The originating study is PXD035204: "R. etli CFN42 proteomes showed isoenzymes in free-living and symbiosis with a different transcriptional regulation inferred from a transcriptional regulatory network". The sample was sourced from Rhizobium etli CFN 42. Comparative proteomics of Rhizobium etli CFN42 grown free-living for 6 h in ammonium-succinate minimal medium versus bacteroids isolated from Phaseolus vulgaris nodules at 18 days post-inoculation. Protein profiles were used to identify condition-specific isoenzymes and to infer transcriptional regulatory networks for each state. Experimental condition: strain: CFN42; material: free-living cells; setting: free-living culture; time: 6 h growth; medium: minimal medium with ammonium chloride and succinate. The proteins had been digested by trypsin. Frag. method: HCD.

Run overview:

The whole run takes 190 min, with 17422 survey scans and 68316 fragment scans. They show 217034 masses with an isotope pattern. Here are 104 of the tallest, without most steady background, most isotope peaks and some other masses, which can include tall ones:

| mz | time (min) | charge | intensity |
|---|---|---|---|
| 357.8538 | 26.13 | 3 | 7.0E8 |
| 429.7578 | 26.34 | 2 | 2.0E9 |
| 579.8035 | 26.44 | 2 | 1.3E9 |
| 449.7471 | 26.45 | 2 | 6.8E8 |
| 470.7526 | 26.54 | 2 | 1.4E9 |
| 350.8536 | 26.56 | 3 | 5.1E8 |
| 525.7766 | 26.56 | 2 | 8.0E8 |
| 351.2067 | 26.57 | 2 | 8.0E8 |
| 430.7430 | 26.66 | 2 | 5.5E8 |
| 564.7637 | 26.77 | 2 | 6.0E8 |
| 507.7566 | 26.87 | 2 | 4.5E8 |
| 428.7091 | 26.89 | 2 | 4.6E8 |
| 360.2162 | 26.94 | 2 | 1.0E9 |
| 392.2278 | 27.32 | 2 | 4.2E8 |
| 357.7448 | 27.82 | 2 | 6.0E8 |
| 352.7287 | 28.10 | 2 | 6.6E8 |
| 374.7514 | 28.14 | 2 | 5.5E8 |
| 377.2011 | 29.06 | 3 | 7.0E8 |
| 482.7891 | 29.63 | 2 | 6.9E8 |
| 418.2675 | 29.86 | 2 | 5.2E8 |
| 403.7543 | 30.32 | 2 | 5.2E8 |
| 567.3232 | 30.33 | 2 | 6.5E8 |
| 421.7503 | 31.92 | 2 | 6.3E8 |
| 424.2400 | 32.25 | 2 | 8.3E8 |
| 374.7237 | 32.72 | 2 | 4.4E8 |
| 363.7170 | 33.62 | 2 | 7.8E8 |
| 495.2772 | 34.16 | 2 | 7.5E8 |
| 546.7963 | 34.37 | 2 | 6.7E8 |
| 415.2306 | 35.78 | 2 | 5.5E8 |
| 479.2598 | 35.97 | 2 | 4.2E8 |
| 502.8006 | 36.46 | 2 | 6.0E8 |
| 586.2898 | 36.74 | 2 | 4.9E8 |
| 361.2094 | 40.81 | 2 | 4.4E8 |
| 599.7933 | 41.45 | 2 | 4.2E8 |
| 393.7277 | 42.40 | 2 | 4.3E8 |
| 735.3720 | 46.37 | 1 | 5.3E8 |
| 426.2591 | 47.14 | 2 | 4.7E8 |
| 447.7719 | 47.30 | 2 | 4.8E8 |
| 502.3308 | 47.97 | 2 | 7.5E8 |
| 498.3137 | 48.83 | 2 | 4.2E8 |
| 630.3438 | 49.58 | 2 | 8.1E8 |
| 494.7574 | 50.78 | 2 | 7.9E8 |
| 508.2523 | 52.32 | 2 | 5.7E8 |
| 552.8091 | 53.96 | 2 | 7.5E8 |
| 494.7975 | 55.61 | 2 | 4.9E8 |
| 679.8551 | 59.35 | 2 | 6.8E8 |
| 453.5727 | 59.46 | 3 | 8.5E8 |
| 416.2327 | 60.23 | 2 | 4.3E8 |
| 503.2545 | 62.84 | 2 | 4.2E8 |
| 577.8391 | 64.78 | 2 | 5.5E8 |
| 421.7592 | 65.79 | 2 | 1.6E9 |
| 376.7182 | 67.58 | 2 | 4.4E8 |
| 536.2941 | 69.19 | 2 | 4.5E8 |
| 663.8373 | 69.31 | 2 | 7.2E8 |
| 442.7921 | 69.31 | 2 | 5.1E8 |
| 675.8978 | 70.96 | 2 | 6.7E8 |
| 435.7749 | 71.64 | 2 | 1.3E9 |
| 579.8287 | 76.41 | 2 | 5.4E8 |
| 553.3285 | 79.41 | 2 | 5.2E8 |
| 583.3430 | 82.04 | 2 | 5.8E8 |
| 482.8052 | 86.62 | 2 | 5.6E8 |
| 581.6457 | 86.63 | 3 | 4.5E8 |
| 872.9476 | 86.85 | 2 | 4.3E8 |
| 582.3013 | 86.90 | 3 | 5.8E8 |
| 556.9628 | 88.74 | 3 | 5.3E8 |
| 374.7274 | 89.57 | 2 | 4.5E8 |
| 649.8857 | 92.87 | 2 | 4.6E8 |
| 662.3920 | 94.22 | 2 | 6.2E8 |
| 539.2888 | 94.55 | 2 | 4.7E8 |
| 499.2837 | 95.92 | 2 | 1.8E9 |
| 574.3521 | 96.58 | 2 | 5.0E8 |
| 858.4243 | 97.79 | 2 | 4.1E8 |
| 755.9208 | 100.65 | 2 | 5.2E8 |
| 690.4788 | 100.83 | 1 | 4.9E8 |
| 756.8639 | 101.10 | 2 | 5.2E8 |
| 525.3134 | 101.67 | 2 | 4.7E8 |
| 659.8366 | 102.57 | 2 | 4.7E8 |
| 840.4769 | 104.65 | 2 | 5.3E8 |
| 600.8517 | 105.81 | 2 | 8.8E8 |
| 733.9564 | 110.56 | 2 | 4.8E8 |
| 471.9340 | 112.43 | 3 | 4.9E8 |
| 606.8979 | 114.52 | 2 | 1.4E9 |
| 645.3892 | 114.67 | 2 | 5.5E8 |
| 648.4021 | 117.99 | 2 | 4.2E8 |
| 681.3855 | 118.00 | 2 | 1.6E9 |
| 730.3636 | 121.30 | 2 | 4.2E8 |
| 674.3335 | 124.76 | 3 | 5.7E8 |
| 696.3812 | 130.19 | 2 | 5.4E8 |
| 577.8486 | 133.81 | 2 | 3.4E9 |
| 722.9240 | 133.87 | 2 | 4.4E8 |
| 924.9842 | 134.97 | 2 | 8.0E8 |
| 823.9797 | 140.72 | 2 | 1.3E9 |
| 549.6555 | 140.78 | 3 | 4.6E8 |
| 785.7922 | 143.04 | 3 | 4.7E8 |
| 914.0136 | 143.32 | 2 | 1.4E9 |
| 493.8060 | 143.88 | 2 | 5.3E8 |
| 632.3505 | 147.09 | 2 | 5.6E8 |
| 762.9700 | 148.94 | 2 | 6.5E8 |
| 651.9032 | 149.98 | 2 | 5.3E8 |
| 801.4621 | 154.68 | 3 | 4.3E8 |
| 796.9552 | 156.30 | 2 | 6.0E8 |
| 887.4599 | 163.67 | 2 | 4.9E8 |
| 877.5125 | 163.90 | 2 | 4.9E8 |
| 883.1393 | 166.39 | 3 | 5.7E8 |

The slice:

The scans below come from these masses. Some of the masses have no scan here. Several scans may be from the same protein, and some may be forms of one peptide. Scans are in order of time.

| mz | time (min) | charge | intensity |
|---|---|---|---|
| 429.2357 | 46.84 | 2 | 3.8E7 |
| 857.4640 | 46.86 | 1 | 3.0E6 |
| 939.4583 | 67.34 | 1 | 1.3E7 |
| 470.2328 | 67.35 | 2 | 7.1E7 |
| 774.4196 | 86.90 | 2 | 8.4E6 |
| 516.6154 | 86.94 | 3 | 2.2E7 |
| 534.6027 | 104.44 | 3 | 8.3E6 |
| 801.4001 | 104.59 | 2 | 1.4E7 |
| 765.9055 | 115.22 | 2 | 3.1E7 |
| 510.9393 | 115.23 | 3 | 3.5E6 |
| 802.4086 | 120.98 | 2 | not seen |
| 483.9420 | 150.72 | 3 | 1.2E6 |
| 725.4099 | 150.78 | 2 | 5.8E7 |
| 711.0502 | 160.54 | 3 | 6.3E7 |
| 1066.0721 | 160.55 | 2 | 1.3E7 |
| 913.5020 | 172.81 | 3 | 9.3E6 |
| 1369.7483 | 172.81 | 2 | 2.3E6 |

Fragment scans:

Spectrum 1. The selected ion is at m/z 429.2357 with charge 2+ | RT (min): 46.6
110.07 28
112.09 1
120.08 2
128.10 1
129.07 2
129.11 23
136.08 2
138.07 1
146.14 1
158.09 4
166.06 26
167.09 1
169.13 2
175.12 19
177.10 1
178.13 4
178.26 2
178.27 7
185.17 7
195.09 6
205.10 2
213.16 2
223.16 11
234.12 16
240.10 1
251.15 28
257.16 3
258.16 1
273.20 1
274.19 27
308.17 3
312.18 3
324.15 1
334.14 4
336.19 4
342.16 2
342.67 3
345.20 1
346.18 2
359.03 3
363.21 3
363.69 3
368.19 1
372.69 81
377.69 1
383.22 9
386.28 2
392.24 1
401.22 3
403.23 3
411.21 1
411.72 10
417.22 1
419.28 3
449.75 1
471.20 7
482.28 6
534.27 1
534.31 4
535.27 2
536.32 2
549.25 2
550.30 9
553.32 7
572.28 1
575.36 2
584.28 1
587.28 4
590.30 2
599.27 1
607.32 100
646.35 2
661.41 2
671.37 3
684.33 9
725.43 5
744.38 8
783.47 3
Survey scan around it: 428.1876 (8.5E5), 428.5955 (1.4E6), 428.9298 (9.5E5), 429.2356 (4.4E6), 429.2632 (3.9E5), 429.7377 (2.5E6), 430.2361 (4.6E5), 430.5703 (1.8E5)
Proposed peptides: {"IHGFEVR": "high"}
Source protein: Universal stress UspA protein (RHE_PD00016, Q8KKU4)
Marked peaks: 175.12 y_1, 274.19 y_2, 403.23 y_3, 550.30 y_4, 607.32 y_5, 744.38 y_6, 372.69 y_6++, 251.15 b_2, 308.17 b_3, 584.28 b_5, 158.09 y_1-NH3, 257.16 y_2-NH3, 590.30 y_5-NH3, 363.69 y_6-H2O++, 223.16 a_2, 167.09 internal-HG-CO, 177.10 internal-GF-CO, 195.09 internal-HG, 205.10 internal-GF, 334.14 internal-GFE, 342.16 internal-HGF, 471.20 internal-HGFE, 110.07 H immonium, 112.09 R-NH3 immonium, 120.08 F immonium

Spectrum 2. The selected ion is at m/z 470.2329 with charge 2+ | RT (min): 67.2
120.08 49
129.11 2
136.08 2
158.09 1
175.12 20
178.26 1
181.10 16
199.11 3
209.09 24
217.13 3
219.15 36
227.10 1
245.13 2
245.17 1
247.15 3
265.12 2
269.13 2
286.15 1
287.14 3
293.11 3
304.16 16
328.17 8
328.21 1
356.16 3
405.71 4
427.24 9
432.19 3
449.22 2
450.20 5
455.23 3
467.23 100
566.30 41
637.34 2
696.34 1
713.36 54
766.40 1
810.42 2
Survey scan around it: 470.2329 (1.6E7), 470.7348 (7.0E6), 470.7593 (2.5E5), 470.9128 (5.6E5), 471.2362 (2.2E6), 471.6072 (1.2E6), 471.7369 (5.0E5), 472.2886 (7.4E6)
Proposed peptides: {"EPFVYER": "high"}
Source protein: Universal stress UspA protein (RHE_PD00016, Q8KKU4)
Marked peaks: 175.12 y_1, 304.16 y_2, 467.23 y_3, 566.30 y_4, 713.36 y_5, 810.42 y_6, 405.71 y_6++, 227.10 b_2, 158.09 y_1-NH3, 286.15 y_2-H2O, 287.14 y_2-NH3, 449.22 y_3-H2O, 450.20 y_3-NH3, 696.34 y_5-NH3, 209.09 b_2-H2O, 356.16 b_3-H2O, 455.23 b_4-H2O, 199.11 a_2, 217.13 internal-PF-CO, 219.15 internal-FV-CO, 245.13 internal-PF, 247.15 internal-FV, 265.12 internal-YE-CO, 293.11 internal-YE, 120.08 F immonium, 136.08 Y immonium

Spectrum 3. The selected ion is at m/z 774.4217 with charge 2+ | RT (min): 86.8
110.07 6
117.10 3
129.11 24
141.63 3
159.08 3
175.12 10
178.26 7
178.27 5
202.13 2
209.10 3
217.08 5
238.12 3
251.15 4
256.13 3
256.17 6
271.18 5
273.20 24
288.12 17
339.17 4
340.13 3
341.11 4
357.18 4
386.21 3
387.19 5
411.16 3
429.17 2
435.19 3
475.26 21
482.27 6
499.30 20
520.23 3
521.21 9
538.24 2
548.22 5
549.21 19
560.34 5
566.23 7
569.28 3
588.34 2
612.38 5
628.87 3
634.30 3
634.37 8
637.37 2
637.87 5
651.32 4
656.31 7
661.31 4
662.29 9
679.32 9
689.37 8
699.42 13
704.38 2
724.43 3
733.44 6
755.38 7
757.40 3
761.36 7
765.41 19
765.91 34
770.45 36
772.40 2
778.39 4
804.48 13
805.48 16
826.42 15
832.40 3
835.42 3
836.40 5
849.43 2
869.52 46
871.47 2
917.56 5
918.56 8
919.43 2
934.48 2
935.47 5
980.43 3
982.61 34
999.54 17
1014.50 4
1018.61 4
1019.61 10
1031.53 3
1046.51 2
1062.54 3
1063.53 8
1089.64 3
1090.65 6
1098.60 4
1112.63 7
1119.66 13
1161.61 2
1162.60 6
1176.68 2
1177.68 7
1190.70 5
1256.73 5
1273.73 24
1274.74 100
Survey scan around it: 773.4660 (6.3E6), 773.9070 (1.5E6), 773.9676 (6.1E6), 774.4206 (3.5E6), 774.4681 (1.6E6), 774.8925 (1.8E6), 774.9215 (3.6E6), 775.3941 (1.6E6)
Proposed peptides: {"QNDAHLVASIPQVR": "high"}
Source protein: Universal stress UspA protein (RHE_PD00016, Q8KKU4)
Marked peaks: 175.12 y_1, 499.30 y_4, 612.38 y_5, 699.42 y_6, 770.45 y_7, 869.52 y_8, 982.61 y_9, 1119.66 y_10, 560.34 y_10++, 1190.70 y_11, 429.17 b_4, 566.23 b_5, 679.32 b_6, 778.39 b_7, 849.43 b_8, 482.27 y_4-NH3, 340.13 b_3-H2O, 341.11 b_3-NH3, 411.16 b_4-H2O, 548.22 b_5-H2O, 549.21 b_5-NH3, 661.31 b_6-H2O, 662.29 b_6-NH3, 761.36 b_7-NH3, 832.40 b_8-NH3, 919.43 b_9-NH3, 1031.53 b_10-H2O, 538.24 a_5, 651.32 a_6, 765.41 prec-H2O++, 765.91 prec-NH3++, 110.07 H immonium

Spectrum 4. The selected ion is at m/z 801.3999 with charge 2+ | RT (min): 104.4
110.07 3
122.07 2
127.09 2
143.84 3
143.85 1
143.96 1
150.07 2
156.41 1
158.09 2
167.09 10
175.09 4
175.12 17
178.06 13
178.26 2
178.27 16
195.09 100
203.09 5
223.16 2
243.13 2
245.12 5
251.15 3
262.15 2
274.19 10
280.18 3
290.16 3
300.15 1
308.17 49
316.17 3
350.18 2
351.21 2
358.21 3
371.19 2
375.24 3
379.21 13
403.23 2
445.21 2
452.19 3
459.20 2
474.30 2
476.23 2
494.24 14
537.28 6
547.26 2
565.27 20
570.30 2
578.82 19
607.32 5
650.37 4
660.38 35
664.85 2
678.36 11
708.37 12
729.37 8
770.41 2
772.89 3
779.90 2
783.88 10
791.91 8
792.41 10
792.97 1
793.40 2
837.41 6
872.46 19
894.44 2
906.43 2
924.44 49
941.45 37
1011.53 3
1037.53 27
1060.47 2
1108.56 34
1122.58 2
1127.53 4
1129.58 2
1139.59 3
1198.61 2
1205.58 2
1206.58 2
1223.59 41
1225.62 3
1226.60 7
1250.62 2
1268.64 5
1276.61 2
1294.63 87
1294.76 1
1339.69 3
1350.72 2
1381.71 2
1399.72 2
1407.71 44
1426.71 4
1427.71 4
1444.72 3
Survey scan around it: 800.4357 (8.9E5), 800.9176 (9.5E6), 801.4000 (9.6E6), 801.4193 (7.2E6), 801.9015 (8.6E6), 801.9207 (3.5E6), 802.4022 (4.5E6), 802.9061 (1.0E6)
Proposed peptides: {"GHIADAISETGFEVR": "high"}
Source protein: Universal stress UspA protein (RHE_PD00016, Q8KKU4)
Marked peaks: 175.12 y_1, 274.19 y_2, 403.23 y_3, 607.32 y_5, 708.37 y_6, 837.41 y_7, 924.44 y_8, 1037.53 y_9, 1108.56 y_10, 1223.59 y_11, 1294.63 y_12, 1407.71 y_13, 772.89 y_14++, 195.09 b_2, 308.17 b_3, 379.21 b_4, 494.24 b_5, 565.27 b_6, 678.36 b_7, 894.44 b_9, 158.09 y_1-NH3, 906.43 y_8-H2O, 1205.58 y_11-H2O, 1206.58 y_11-NH3, 1276.61 y_12-H2O, 290.16 b_3-H2O, 476.23 b_5-H2O, 547.26 b_6-H2O, 167.09 a_2, 280.18 a_3, 351.21 a_4, 537.28 a_6, 650.37 a_7, 223.16 internal-HI-CO, 251.15 internal-HI, 300.15 internal-IAD, 371.19 internal-IADA, 110.07 H immonium

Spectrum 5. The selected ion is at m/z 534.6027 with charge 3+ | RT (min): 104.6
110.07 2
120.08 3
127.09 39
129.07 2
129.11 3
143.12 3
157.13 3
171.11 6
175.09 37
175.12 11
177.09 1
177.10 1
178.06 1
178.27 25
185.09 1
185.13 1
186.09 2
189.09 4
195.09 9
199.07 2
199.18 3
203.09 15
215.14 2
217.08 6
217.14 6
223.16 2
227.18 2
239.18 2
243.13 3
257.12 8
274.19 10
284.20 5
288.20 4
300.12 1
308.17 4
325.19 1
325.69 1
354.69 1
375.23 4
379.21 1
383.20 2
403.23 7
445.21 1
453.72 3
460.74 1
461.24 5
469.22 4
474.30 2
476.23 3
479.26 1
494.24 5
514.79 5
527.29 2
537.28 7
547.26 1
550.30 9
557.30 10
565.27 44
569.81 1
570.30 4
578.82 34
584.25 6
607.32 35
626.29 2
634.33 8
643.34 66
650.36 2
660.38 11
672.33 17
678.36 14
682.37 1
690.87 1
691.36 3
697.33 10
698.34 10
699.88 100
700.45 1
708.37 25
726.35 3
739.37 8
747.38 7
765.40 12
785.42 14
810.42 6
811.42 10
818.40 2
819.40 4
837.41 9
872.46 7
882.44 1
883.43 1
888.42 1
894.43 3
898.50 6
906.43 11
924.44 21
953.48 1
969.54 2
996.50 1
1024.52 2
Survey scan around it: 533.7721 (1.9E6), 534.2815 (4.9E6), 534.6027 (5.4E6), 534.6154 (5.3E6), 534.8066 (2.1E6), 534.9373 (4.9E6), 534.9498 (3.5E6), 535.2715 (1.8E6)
The same neutral mass as scan 4, in a different charge state and at about the same time. The peaks in common include scan 4's b_9, y_1, y_2, y_3, y_5, y_6, y_7 and y_8.
Proposed peptides: {"GHIADAISETGFEVR": "high"}
Source protein: Universal stress UspA protein (RHE_PD00016, Q8KKU4)
Marked peaks: 175.12 y_1, 274.19 y_2, 403.23 y_3, 550.30 y_4, 607.32 y_5, 708.37 y_6, 354.69 y_6++, 837.41 y_7, 924.44 y_8, 195.09 b_2, 308.17 b_3, 379.21 b_4, 494.24 b_5, 565.27 b_6, 678.36 b_7, 765.40 b_8, 383.20 b_8++, 894.43 b_9, 819.40 y_7-H2O, 906.43 y_8-H2O, 453.72 y_8-H2O++, 476.23 b_5-H2O, 547.26 b_6-H2O, 747.38 b_8-H2O, 537.28 a_6, 650.36 a_7, 110.07 H immonium, 120.08 F immonium
Likely also present: AGQLLDYMR/2 at m/z 533.77, with 129.07 b_2, 257.12 b_3, 469.22 y_3, 584.25 y_4, 697.33 y_5, 810.42 y_6

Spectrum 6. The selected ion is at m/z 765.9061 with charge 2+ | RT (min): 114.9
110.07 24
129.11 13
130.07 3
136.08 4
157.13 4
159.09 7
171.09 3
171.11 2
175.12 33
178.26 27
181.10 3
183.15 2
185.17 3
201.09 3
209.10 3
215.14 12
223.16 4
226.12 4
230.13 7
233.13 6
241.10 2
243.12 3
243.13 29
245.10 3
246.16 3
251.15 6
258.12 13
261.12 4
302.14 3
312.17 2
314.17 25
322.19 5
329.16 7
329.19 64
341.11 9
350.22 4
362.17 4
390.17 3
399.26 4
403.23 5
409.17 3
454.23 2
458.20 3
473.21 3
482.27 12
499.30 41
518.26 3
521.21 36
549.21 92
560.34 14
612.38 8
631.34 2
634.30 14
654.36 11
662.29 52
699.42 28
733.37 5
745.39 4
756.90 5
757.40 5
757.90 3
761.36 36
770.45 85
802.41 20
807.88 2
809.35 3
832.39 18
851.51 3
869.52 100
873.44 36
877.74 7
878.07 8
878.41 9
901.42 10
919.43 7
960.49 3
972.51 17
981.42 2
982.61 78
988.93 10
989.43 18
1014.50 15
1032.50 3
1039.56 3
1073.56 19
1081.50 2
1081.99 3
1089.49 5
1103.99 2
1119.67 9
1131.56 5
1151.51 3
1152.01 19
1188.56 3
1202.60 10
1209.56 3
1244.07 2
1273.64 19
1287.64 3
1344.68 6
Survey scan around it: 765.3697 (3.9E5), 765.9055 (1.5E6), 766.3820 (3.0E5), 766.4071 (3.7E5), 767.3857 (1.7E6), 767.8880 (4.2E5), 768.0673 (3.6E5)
Relative to scan 3, this peptide measures about 17.03 Da lighter. Recurring here: scan 3's y_4, y_5, y_6, y_7, y_8, y_9, y_10 and y_10++. Moved by the same mass: that scan's b_5 to 549.21, b_6 to 662.29, b_7 to 761.36, b_8 to 832.39.
Proposed peptides: {"[Gln->pyro-Glu]-QNDAHLVASIPQVR": "high"}
Source protein: Universal stress UspA protein (RHE_PD00016, Q8KKU4)
Marked peaks: 175.12 y_1, 499.30 y_4, 612.38 y_5, 699.42 y_6, 770.45 y_7, 869.52 y_8, 982.61 y_9, 1119.67 y_10, 560.34 y_10++, 341.11 b_3, 549.21 b_5, 662.29 b_6, 761.36 b_7, 832.39 b_8, 919.43 b_9, 1032.50 b_10, 482.27 y_4-NH3, 851.51 y_8-H2O, 901.42 b_9-H2O, 1014.50 b_10-H2O, 521.21 a_5, 634.30 a_6, 733.37 a_7, 756.90 prec-H2O++, 171.11 internal-VA, 209.10 internal-AH, 223.16 internal-HL-CO, 226.12 internal-PQ, 251.15 internal-HL, 322.19 internal-AHL, 350.22 internal-HLV, 110.07 H immonium, 757.40 prec-H2O++ isotope

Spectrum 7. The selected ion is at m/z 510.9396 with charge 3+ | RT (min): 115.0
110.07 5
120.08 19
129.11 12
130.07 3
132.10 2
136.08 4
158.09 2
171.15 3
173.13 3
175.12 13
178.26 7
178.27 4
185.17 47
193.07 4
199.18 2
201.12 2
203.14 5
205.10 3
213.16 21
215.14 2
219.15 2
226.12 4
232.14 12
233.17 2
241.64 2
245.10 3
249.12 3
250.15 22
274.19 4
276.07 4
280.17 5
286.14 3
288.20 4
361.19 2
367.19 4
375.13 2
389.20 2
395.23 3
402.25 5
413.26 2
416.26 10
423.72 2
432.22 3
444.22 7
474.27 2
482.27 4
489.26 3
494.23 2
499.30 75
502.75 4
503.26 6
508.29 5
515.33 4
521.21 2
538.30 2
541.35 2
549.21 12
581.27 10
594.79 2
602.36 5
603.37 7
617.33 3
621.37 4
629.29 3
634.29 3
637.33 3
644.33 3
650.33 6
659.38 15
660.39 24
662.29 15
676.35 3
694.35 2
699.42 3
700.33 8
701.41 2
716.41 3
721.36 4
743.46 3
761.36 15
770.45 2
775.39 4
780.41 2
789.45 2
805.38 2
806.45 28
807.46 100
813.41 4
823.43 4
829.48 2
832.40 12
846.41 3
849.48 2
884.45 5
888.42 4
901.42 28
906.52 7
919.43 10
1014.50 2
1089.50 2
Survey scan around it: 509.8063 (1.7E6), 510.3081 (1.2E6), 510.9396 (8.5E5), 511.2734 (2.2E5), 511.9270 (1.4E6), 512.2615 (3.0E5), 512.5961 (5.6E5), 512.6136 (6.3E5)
Same neutral mass as scan 6, at another charge and at about the same time. Recurring here: scan 6's b_6, b_7, b_8, b_9, y_1, y_4, y_6 and y_7.
Proposed peptides: {"[Gln->pyro-Glu]-QNDAHLVASIPQVR": "high"}
Source protein: Universal stress UspA protein (RHE_PD00016, Q8KKU4)
Marked peaks: 175.12 y_1, 274.19 y_2, 402.25 y_3, 499.30 y_4, 250.15 y_4++, 699.42 y_6, 770.45 y_7, 549.21 b_5, 662.29 b_6, 761.36 b_7, 832.40 b_8, 919.43 b_9, 158.09 y_1-NH3, 482.27 y_4-NH3, 241.64 y_4-NH3++, 901.42 b_9-H2O, 1014.50 b_10-H2O, 521.21 a_5, 634.29 a_6, 110.07 H immonium
Likely also present: RDLDEALAFAAEGR/3 at m/z 511.93, with 232.14 y_2, 361.19 y_3, 432.22 y_4, 503.26 y_5, 629.29 b_5, 650.33 y_6, 700.33 b_6, 721.36 y_7, 813.41 b_7, 884.45 b_8

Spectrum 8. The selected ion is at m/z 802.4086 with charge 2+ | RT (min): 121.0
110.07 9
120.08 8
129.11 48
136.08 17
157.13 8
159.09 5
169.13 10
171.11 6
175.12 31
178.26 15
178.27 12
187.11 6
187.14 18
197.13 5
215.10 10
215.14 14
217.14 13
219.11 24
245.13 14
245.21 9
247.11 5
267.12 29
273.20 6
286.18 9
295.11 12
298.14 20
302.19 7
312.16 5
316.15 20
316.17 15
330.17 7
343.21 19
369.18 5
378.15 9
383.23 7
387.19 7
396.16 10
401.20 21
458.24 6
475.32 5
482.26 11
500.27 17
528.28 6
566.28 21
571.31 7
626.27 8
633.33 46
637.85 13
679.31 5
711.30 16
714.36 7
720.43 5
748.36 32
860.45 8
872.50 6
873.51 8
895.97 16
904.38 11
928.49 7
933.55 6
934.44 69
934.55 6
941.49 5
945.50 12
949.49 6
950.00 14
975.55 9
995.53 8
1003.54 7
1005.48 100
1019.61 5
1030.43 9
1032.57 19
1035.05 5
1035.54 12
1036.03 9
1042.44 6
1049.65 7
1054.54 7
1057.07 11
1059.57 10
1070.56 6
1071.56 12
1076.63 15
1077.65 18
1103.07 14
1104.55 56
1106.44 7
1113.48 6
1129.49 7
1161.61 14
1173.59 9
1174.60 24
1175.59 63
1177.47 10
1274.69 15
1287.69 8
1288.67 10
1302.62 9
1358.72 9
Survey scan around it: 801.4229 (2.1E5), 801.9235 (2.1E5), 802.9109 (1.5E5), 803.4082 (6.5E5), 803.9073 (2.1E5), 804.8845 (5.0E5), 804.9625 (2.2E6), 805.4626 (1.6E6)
Proposed peptides: {"VDTIAVAWDGSATAAR": "high"}
Source protein: Universal stress UspA protein (RHE_PD00016, Q8KKU4)
Marked peaks: 175.12 y_1, 633.33 y_7, 748.36 y_8, 934.44 y_9, 1005.48 y_10, 1104.55 y_11, 1175.59 y_12, 1288.67 y_13, 215.10 b_2, 316.15 b_3, 500.27 b_5, 298.14 b_3-H2O, 482.26 b_5-H2O, 187.11 a_2, 286.18 internal-TIA, 312.16 internal-DTI-H2O, 330.17 internal-DTI, 401.20 internal-DTIA, 159.09 W immonium

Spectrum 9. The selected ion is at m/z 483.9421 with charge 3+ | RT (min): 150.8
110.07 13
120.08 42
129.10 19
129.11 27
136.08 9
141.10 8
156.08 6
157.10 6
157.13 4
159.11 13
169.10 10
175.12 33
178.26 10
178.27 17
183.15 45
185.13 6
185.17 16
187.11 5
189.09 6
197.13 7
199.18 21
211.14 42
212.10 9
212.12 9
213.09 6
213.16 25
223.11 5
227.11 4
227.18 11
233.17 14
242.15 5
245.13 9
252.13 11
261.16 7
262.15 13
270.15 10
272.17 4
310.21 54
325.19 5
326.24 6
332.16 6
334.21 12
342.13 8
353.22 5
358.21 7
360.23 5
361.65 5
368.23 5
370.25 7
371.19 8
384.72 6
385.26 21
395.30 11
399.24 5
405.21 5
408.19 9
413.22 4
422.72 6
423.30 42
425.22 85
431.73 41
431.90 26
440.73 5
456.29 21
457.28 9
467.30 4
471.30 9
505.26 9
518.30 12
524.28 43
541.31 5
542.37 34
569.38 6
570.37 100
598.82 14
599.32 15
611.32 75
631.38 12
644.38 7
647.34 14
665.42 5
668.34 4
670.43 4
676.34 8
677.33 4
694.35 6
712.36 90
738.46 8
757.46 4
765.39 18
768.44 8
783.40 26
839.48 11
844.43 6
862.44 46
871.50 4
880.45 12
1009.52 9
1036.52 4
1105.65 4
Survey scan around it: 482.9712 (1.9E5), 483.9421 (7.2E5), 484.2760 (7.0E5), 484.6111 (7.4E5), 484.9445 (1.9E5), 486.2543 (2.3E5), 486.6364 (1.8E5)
Proposed peptides: {"PLVLFPATSVYSR": "high"}
Source protein: Universal stress UspA protein (RHE_PD00016, Q8KKU4)
Marked peaks: 175.12 y_1, 262.15 y_2, 425.22 y_3, 524.28 y_4, 611.32 y_5, 712.36 y_6, 783.40 y_7, 880.45 y_8, 440.73 y_8++, 211.14 b_2, 310.21 b_3, 423.30 b_4, 570.37 b_5, 738.46 b_7, 245.13 y_2-NH3, 408.19 y_3-NH3, 694.35 y_6-H2O, 765.39 y_7-H2O, 862.44 y_8-H2O, 431.73 y_8-H2O++, 1009.52 y_9-H2O, 505.26 y_9-H2O++, 183.15 a_2, 395.30 a_4, 542.37 a_5, 141.10 internal-PA-CO, 159.11 internal-SV-CO, 169.10 internal-PA, 185.17 internal-LV-CO, 187.11 internal-SV, 189.09 internal-TS, 213.16 internal-LV, 233.17 internal-LF-CO, 252.13 internal-PAT-H2O, 261.16 internal-LF, 270.15 internal-PAT, 326.24 internal-LVL, 358.21 internal-LFP, 360.23 internal-VLF, 457.28 internal-VLFP, 120.08 F immonium, 136.08 Y immonium

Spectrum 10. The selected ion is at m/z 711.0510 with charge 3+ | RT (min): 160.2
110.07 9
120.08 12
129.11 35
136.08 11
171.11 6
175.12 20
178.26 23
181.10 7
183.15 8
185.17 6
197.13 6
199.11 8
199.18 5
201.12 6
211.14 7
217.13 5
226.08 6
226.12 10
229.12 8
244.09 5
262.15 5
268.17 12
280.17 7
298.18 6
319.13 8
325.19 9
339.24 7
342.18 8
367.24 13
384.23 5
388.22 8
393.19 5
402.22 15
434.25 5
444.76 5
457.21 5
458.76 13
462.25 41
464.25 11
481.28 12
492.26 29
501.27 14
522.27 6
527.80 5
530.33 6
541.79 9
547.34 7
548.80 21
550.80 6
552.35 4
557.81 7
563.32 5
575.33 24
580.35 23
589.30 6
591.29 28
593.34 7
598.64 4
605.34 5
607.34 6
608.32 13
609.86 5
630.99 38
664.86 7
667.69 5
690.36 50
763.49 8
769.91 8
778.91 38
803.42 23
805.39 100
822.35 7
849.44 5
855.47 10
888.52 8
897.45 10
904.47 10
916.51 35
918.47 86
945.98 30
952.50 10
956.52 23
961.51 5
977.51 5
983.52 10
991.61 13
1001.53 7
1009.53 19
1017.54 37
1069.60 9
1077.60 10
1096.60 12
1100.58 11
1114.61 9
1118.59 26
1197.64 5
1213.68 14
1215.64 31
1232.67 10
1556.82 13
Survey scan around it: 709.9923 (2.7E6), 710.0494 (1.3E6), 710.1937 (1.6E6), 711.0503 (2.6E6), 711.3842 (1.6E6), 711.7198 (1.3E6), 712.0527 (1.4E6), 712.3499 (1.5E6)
Proposed peptides: {"IPQVHPPFPTVIDVETWR": "high"}
Source protein: Universal stress UspA protein (RHE_PD00016, Q8KKU4)
Marked peaks: 175.12 y_1, 462.25 y_3, 591.29 y_4, 690.36 y_5, 805.39 y_6, 918.47 y_7, 1017.54 y_8, 1118.59 y_9, 1215.64 y_10, 608.32 y_10++, 1556.82 y_13, 778.91 y_13++, 1009.53 y_17++, 211.14 b_2, 575.33 b_5, 916.51 b_8, 458.76 b_8++, 1114.61 b_10, 557.81 b_10++, 1213.68 b_11, 607.34 b_11++, 1100.58 y_9-H2O, 1197.64 y_10-H2O, 769.91 y_13-H2O++, 952.50 y_16-NH3++, 1096.60 b_10-H2O, 548.80 b_10-H2O++, 183.15 a_2, 547.34 a_5, 888.52 a_8, 171.11 internal-PT-CO, 181.10 internal-PT-H2O, 199.11 internal-PT, 201.12 internal-TV, 226.12 internal-PQ, 229.12 internal-ID, 280.17 internal-PTV-H2O, 298.18 internal-PTV, 325.19 internal-PQV, 342.18 internal-PPF, 110.07 H immonium, 120.08 F immonium
Likely also present: QDPPFDMAYITSTHLLER/3 at m/z 712.01, with 244.09 b_2, 530.33 y_4, 855.47 y_7, 956.52 y_8, 1069.60 y_9, 1232.67 y_10

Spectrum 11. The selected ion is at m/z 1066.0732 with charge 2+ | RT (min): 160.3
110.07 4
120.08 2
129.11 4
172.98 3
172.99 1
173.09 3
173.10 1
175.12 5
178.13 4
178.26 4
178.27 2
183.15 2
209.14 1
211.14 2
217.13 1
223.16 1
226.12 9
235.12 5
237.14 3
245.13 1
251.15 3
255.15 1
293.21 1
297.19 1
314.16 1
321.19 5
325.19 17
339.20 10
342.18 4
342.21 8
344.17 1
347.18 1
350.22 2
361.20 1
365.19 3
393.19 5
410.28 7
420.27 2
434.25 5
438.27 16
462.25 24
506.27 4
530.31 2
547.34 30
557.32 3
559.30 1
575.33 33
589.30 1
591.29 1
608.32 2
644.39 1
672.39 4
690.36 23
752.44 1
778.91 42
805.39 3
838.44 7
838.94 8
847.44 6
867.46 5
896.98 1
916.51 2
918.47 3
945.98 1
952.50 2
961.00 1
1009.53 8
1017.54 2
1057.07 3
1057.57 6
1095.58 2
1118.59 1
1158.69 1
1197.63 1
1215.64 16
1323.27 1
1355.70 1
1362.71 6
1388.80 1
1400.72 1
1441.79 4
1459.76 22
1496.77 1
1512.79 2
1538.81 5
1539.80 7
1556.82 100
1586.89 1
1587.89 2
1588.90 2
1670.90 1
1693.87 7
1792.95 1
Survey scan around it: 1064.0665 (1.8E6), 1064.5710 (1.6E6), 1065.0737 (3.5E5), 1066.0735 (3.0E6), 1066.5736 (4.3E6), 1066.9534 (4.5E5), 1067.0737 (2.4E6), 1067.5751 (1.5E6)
The same neutral mass as scan 10, at another charge and at about the same time. Recurring here: scan 10's y_7, y_8, y_9, y_10, y_10++, y_13, y_13++ and y_17++.
Proposed peptides: {"IPQVHPPFPTVIDVETWR": "high"}
Source protein: Universal stress UspA protein (RHE_PD00016, Q8KKU4)
Marked peaks: 175.12 y_1, 361.20 y_2, 462.25 y_3, 591.29 y_4, 690.36 y_5, 805.39 y_6, 918.47 y_7, 1017.54 y_8, 1118.59 y_9, 1215.64 y_10, 608.32 y_10++, 1362.71 y_11, 1459.76 y_12, 1556.82 y_13, 778.91 y_13++, 1693.87 y_14, 847.44 y_14++, 1792.95 y_15, 896.98 y_15++, 961.00 y_16++, 1009.53 y_17++, 211.14 b_2, 339.20 b_3, 438.27 b_4, 575.33 b_5, 672.39 b_6, 916.51 b_8, 1441.79 b_13, 344.17 y_2-NH3, 1197.63 y_10-H2O, 1538.81 y_13-H2O, 1539.80 y_13-NH3, 838.44 y_14-H2O++, 952.50 y_16-NH3++, 321.19 b_3-H2O, 420.27 b_4-H2O, 557.32 b_5-H2O, 183.15 a_2, 410.28 a_4, 547.34 a_5, 644.39 a_6, 1057.07 prec-H2O++, 1057.57 prec-NH3++, 209.14 internal-VH-CO, 217.13 internal-PF-CO, 226.12 internal-PQ, 235.12 internal-HP, 237.14 internal-VH, 245.13 internal-PF, 325.19 internal-PQV, 342.18 internal-PPF, 365.19 internal-QVH, 110.07 H immonium, 120.08 F immonium, 838.94 y_14-H2O++ isotope

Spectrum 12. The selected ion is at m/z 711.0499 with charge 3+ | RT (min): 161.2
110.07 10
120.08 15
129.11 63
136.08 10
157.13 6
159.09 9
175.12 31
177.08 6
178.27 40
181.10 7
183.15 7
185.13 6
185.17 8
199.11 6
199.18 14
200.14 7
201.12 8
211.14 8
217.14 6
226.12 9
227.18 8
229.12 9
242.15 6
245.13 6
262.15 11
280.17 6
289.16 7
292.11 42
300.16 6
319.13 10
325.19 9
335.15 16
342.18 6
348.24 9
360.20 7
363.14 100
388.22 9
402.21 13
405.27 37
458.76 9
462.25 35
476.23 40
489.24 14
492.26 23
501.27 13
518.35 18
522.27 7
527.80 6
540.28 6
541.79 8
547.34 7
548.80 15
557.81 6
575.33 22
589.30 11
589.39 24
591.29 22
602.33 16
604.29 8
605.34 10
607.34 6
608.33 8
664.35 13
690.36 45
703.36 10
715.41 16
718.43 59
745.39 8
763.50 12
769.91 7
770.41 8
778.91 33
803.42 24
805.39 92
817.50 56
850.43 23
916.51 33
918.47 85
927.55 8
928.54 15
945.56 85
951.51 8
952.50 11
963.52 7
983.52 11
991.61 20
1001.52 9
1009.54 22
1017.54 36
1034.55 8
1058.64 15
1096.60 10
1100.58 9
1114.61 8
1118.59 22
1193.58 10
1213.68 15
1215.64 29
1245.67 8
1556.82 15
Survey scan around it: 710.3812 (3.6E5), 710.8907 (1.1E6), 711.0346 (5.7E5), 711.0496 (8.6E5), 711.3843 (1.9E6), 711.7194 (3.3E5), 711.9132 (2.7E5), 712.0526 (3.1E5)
The same precursor as scan 10. The peaks in common include scan 10's y_7, y_8, y_9, y_10, y_10++, y_13, y_13++ and y_17++.
Proposed peptides: {"IPQVHPPFPTVIDVETWR": "high"}
Source protein: Universal stress UspA protein (RHE_PD00016, Q8KKU4)
Marked peaks: 175.12 y_1, 462.25 y_3, 591.29 y_4, 690.36 y_5, 805.39 y_6, 918.47 y_7, 1017.54 y_8, 1118.59 y_9, 1215.64 y_10, 608.33 y_10++, 1556.82 y_13, 778.91 y_13++, 1009.54 y_17++, 211.14 b_2, 575.33 b_5, 916.51 b_8, 458.76 b_8++, 1114.61 b_10, 557.81 b_10++, 1213.68 b_11, 607.34 b_11++, 1100.58 y_9-H2O, 769.91 y_13-H2O++, 952.50 y_16-NH3++, 1096.60 b_10-H2O, 548.80 b_10-H2O++, 183.15 a_2, 547.34 a_5, 325.19 internal-PQV, 342.18 internal-PPF, 540.28 internal-PPFPT, 110.07 H immonium, 120.08 F immonium, 159.09 W immonium, 770.41 y_13-H2O++ isotope

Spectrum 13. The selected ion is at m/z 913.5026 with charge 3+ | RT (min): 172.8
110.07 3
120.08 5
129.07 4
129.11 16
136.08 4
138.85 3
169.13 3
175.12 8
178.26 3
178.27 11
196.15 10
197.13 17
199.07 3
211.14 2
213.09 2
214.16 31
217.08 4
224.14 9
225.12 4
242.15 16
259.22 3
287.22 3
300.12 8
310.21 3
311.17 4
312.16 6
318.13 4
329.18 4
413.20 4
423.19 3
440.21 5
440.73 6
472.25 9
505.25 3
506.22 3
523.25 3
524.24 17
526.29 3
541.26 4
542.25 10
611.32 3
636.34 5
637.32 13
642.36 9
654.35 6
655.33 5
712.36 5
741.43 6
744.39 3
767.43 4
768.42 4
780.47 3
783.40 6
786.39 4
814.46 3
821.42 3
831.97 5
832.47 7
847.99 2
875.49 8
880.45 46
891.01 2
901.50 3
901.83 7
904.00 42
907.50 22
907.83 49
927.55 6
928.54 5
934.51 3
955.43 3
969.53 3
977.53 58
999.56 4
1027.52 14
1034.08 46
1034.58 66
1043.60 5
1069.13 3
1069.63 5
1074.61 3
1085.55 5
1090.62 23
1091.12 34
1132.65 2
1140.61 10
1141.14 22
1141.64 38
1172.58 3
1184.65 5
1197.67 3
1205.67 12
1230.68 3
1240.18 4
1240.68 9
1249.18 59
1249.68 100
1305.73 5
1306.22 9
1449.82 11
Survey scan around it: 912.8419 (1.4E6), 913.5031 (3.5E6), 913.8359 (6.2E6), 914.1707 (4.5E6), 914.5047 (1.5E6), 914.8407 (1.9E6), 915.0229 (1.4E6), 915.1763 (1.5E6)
Relative to scan 9, the neutral mass is about 1288.68 Da heavier. Recurring here: scan 9's y_1, y_5, y_6, y_7, y_8 and y_8++.
Proposed peptides: {"QLSETLLFGSGRPLVLFPATSVYSR": "high"}
Source protein: Universal stress UspA protein (RHE_PD00016, Q8KKU4)
Marked peaks: 175.12 y_1, 611.32 y_5, 712.36 y_6, 783.40 y_7, 880.45 y_8, 440.73 y_8++, 1027.52 y_9, 1140.61 y_10, 1449.82 y_13, 831.97 y_15++, 875.49 y_16++, 904.00 y_17++, 977.53 y_18++, 1034.08 y_19++, 1090.62 y_20++, 1141.14 y_21++, 1205.67 y_22++, 1249.18 y_23++, 1305.73 y_24++, 242.15 b_2, 329.18 b_3, 1240.18 y_23-H2O++, 224.14 b_2-H2O, 225.12 b_2-NH3, 311.17 b_3-H2O, 312.16 b_3-NH3, 440.21 b_4-H2O, 541.26 b_5-H2O, 542.25 b_5-NH3, 654.35 b_6-H2O, 655.33 b_6-NH3, 767.43 b_7-H2O, 768.42 b_7-NH3, 636.34 b_12-H2O++, 847.99 b_16-NH3++, 214.16 a_2, 907.50 prec-H2O+++, 907.83 prec-NH3+++, 199.07 internal-SE-H2O, 211.14 internal-PL, 217.08 internal-SE, 300.12 internal-SET-H2O, 310.21 internal-PLV, 318.13 internal-SET, 120.08 F immonium, 136.08 Y immonium, 832.47 y_15++ isotope, 1034.58 y_19++ isotope, 1091.12 y_20++ isotope, 1141.64 y_21++ isotope, 1240.68 y_23-H2O++ isotope, 1249.68 y_23++ isotope, 1306.22 y_24++ isotope

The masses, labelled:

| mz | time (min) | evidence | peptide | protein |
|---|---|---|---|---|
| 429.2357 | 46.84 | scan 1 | IHGFEVR | Universal stress UspA protein (Q8KKU4) |
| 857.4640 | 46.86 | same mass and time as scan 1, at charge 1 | IHGFEVR | Universal stress UspA protein (Q8KKU4) |
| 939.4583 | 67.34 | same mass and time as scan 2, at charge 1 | EPFVYER | Universal stress UspA protein (Q8KKU4) |
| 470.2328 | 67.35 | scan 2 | EPFVYER | Universal stress UspA protein (Q8KKU4) |
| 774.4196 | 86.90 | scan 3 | QNDAHLVASIPQVR | Universal stress UspA protein (Q8KKU4) |
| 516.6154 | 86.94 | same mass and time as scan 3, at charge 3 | QNDAHLVASIPQVR | Universal stress UspA protein (Q8KKU4) |
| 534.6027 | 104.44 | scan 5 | GHIADAISETGFEVR | Universal stress UspA protein (Q8KKU4) |
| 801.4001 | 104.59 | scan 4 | GHIADAISETGFEVR | Universal stress UspA protein (Q8KKU4) |
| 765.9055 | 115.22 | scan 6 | [Gln->pyro-Glu]-QNDAHLVASIPQVR | Universal stress UspA protein (Q8KKU4) |
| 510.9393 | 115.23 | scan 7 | [Gln->pyro-Glu]-QNDAHLVASIPQVR | Universal stress UspA protein (Q8KKU4) |
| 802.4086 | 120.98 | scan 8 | VDTIAVAWDGSATAAR | Universal stress UspA protein (Q8KKU4) |
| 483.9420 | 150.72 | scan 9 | PLVLFPATSVYSR | Universal stress UspA protein (Q8KKU4) |
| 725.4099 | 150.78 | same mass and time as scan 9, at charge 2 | PLVLFPATSVYSR | Universal stress UspA protein (Q8KKU4) |
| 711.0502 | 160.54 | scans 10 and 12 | IPQVHPPFPTVIDVETWR | Universal stress UspA protein (Q8KKU4) |
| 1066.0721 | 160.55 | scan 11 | IPQVHPPFPTVIDVETWR | Universal stress UspA protein (Q8KKU4) |
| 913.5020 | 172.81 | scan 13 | QLSETLLFGSGRPLVLFPATSVYSR | Universal stress UspA protein (Q8KKU4) |
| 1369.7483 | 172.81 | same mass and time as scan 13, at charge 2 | QLSETLLFGSGRPLVLFPATSVYSR | Universal stress UspA protein (Q8KKU4) |

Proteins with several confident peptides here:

- Scans 1, 2, 3, 4, 5, 6, 7, 8, 9, 10, 11, 12 and 13: 8 peptides of Universal stress UspA protein (RHE_PD00016, Q8KKU4). These scans cover residues 30-61, 77-105 and 126-166 of its 273 residues.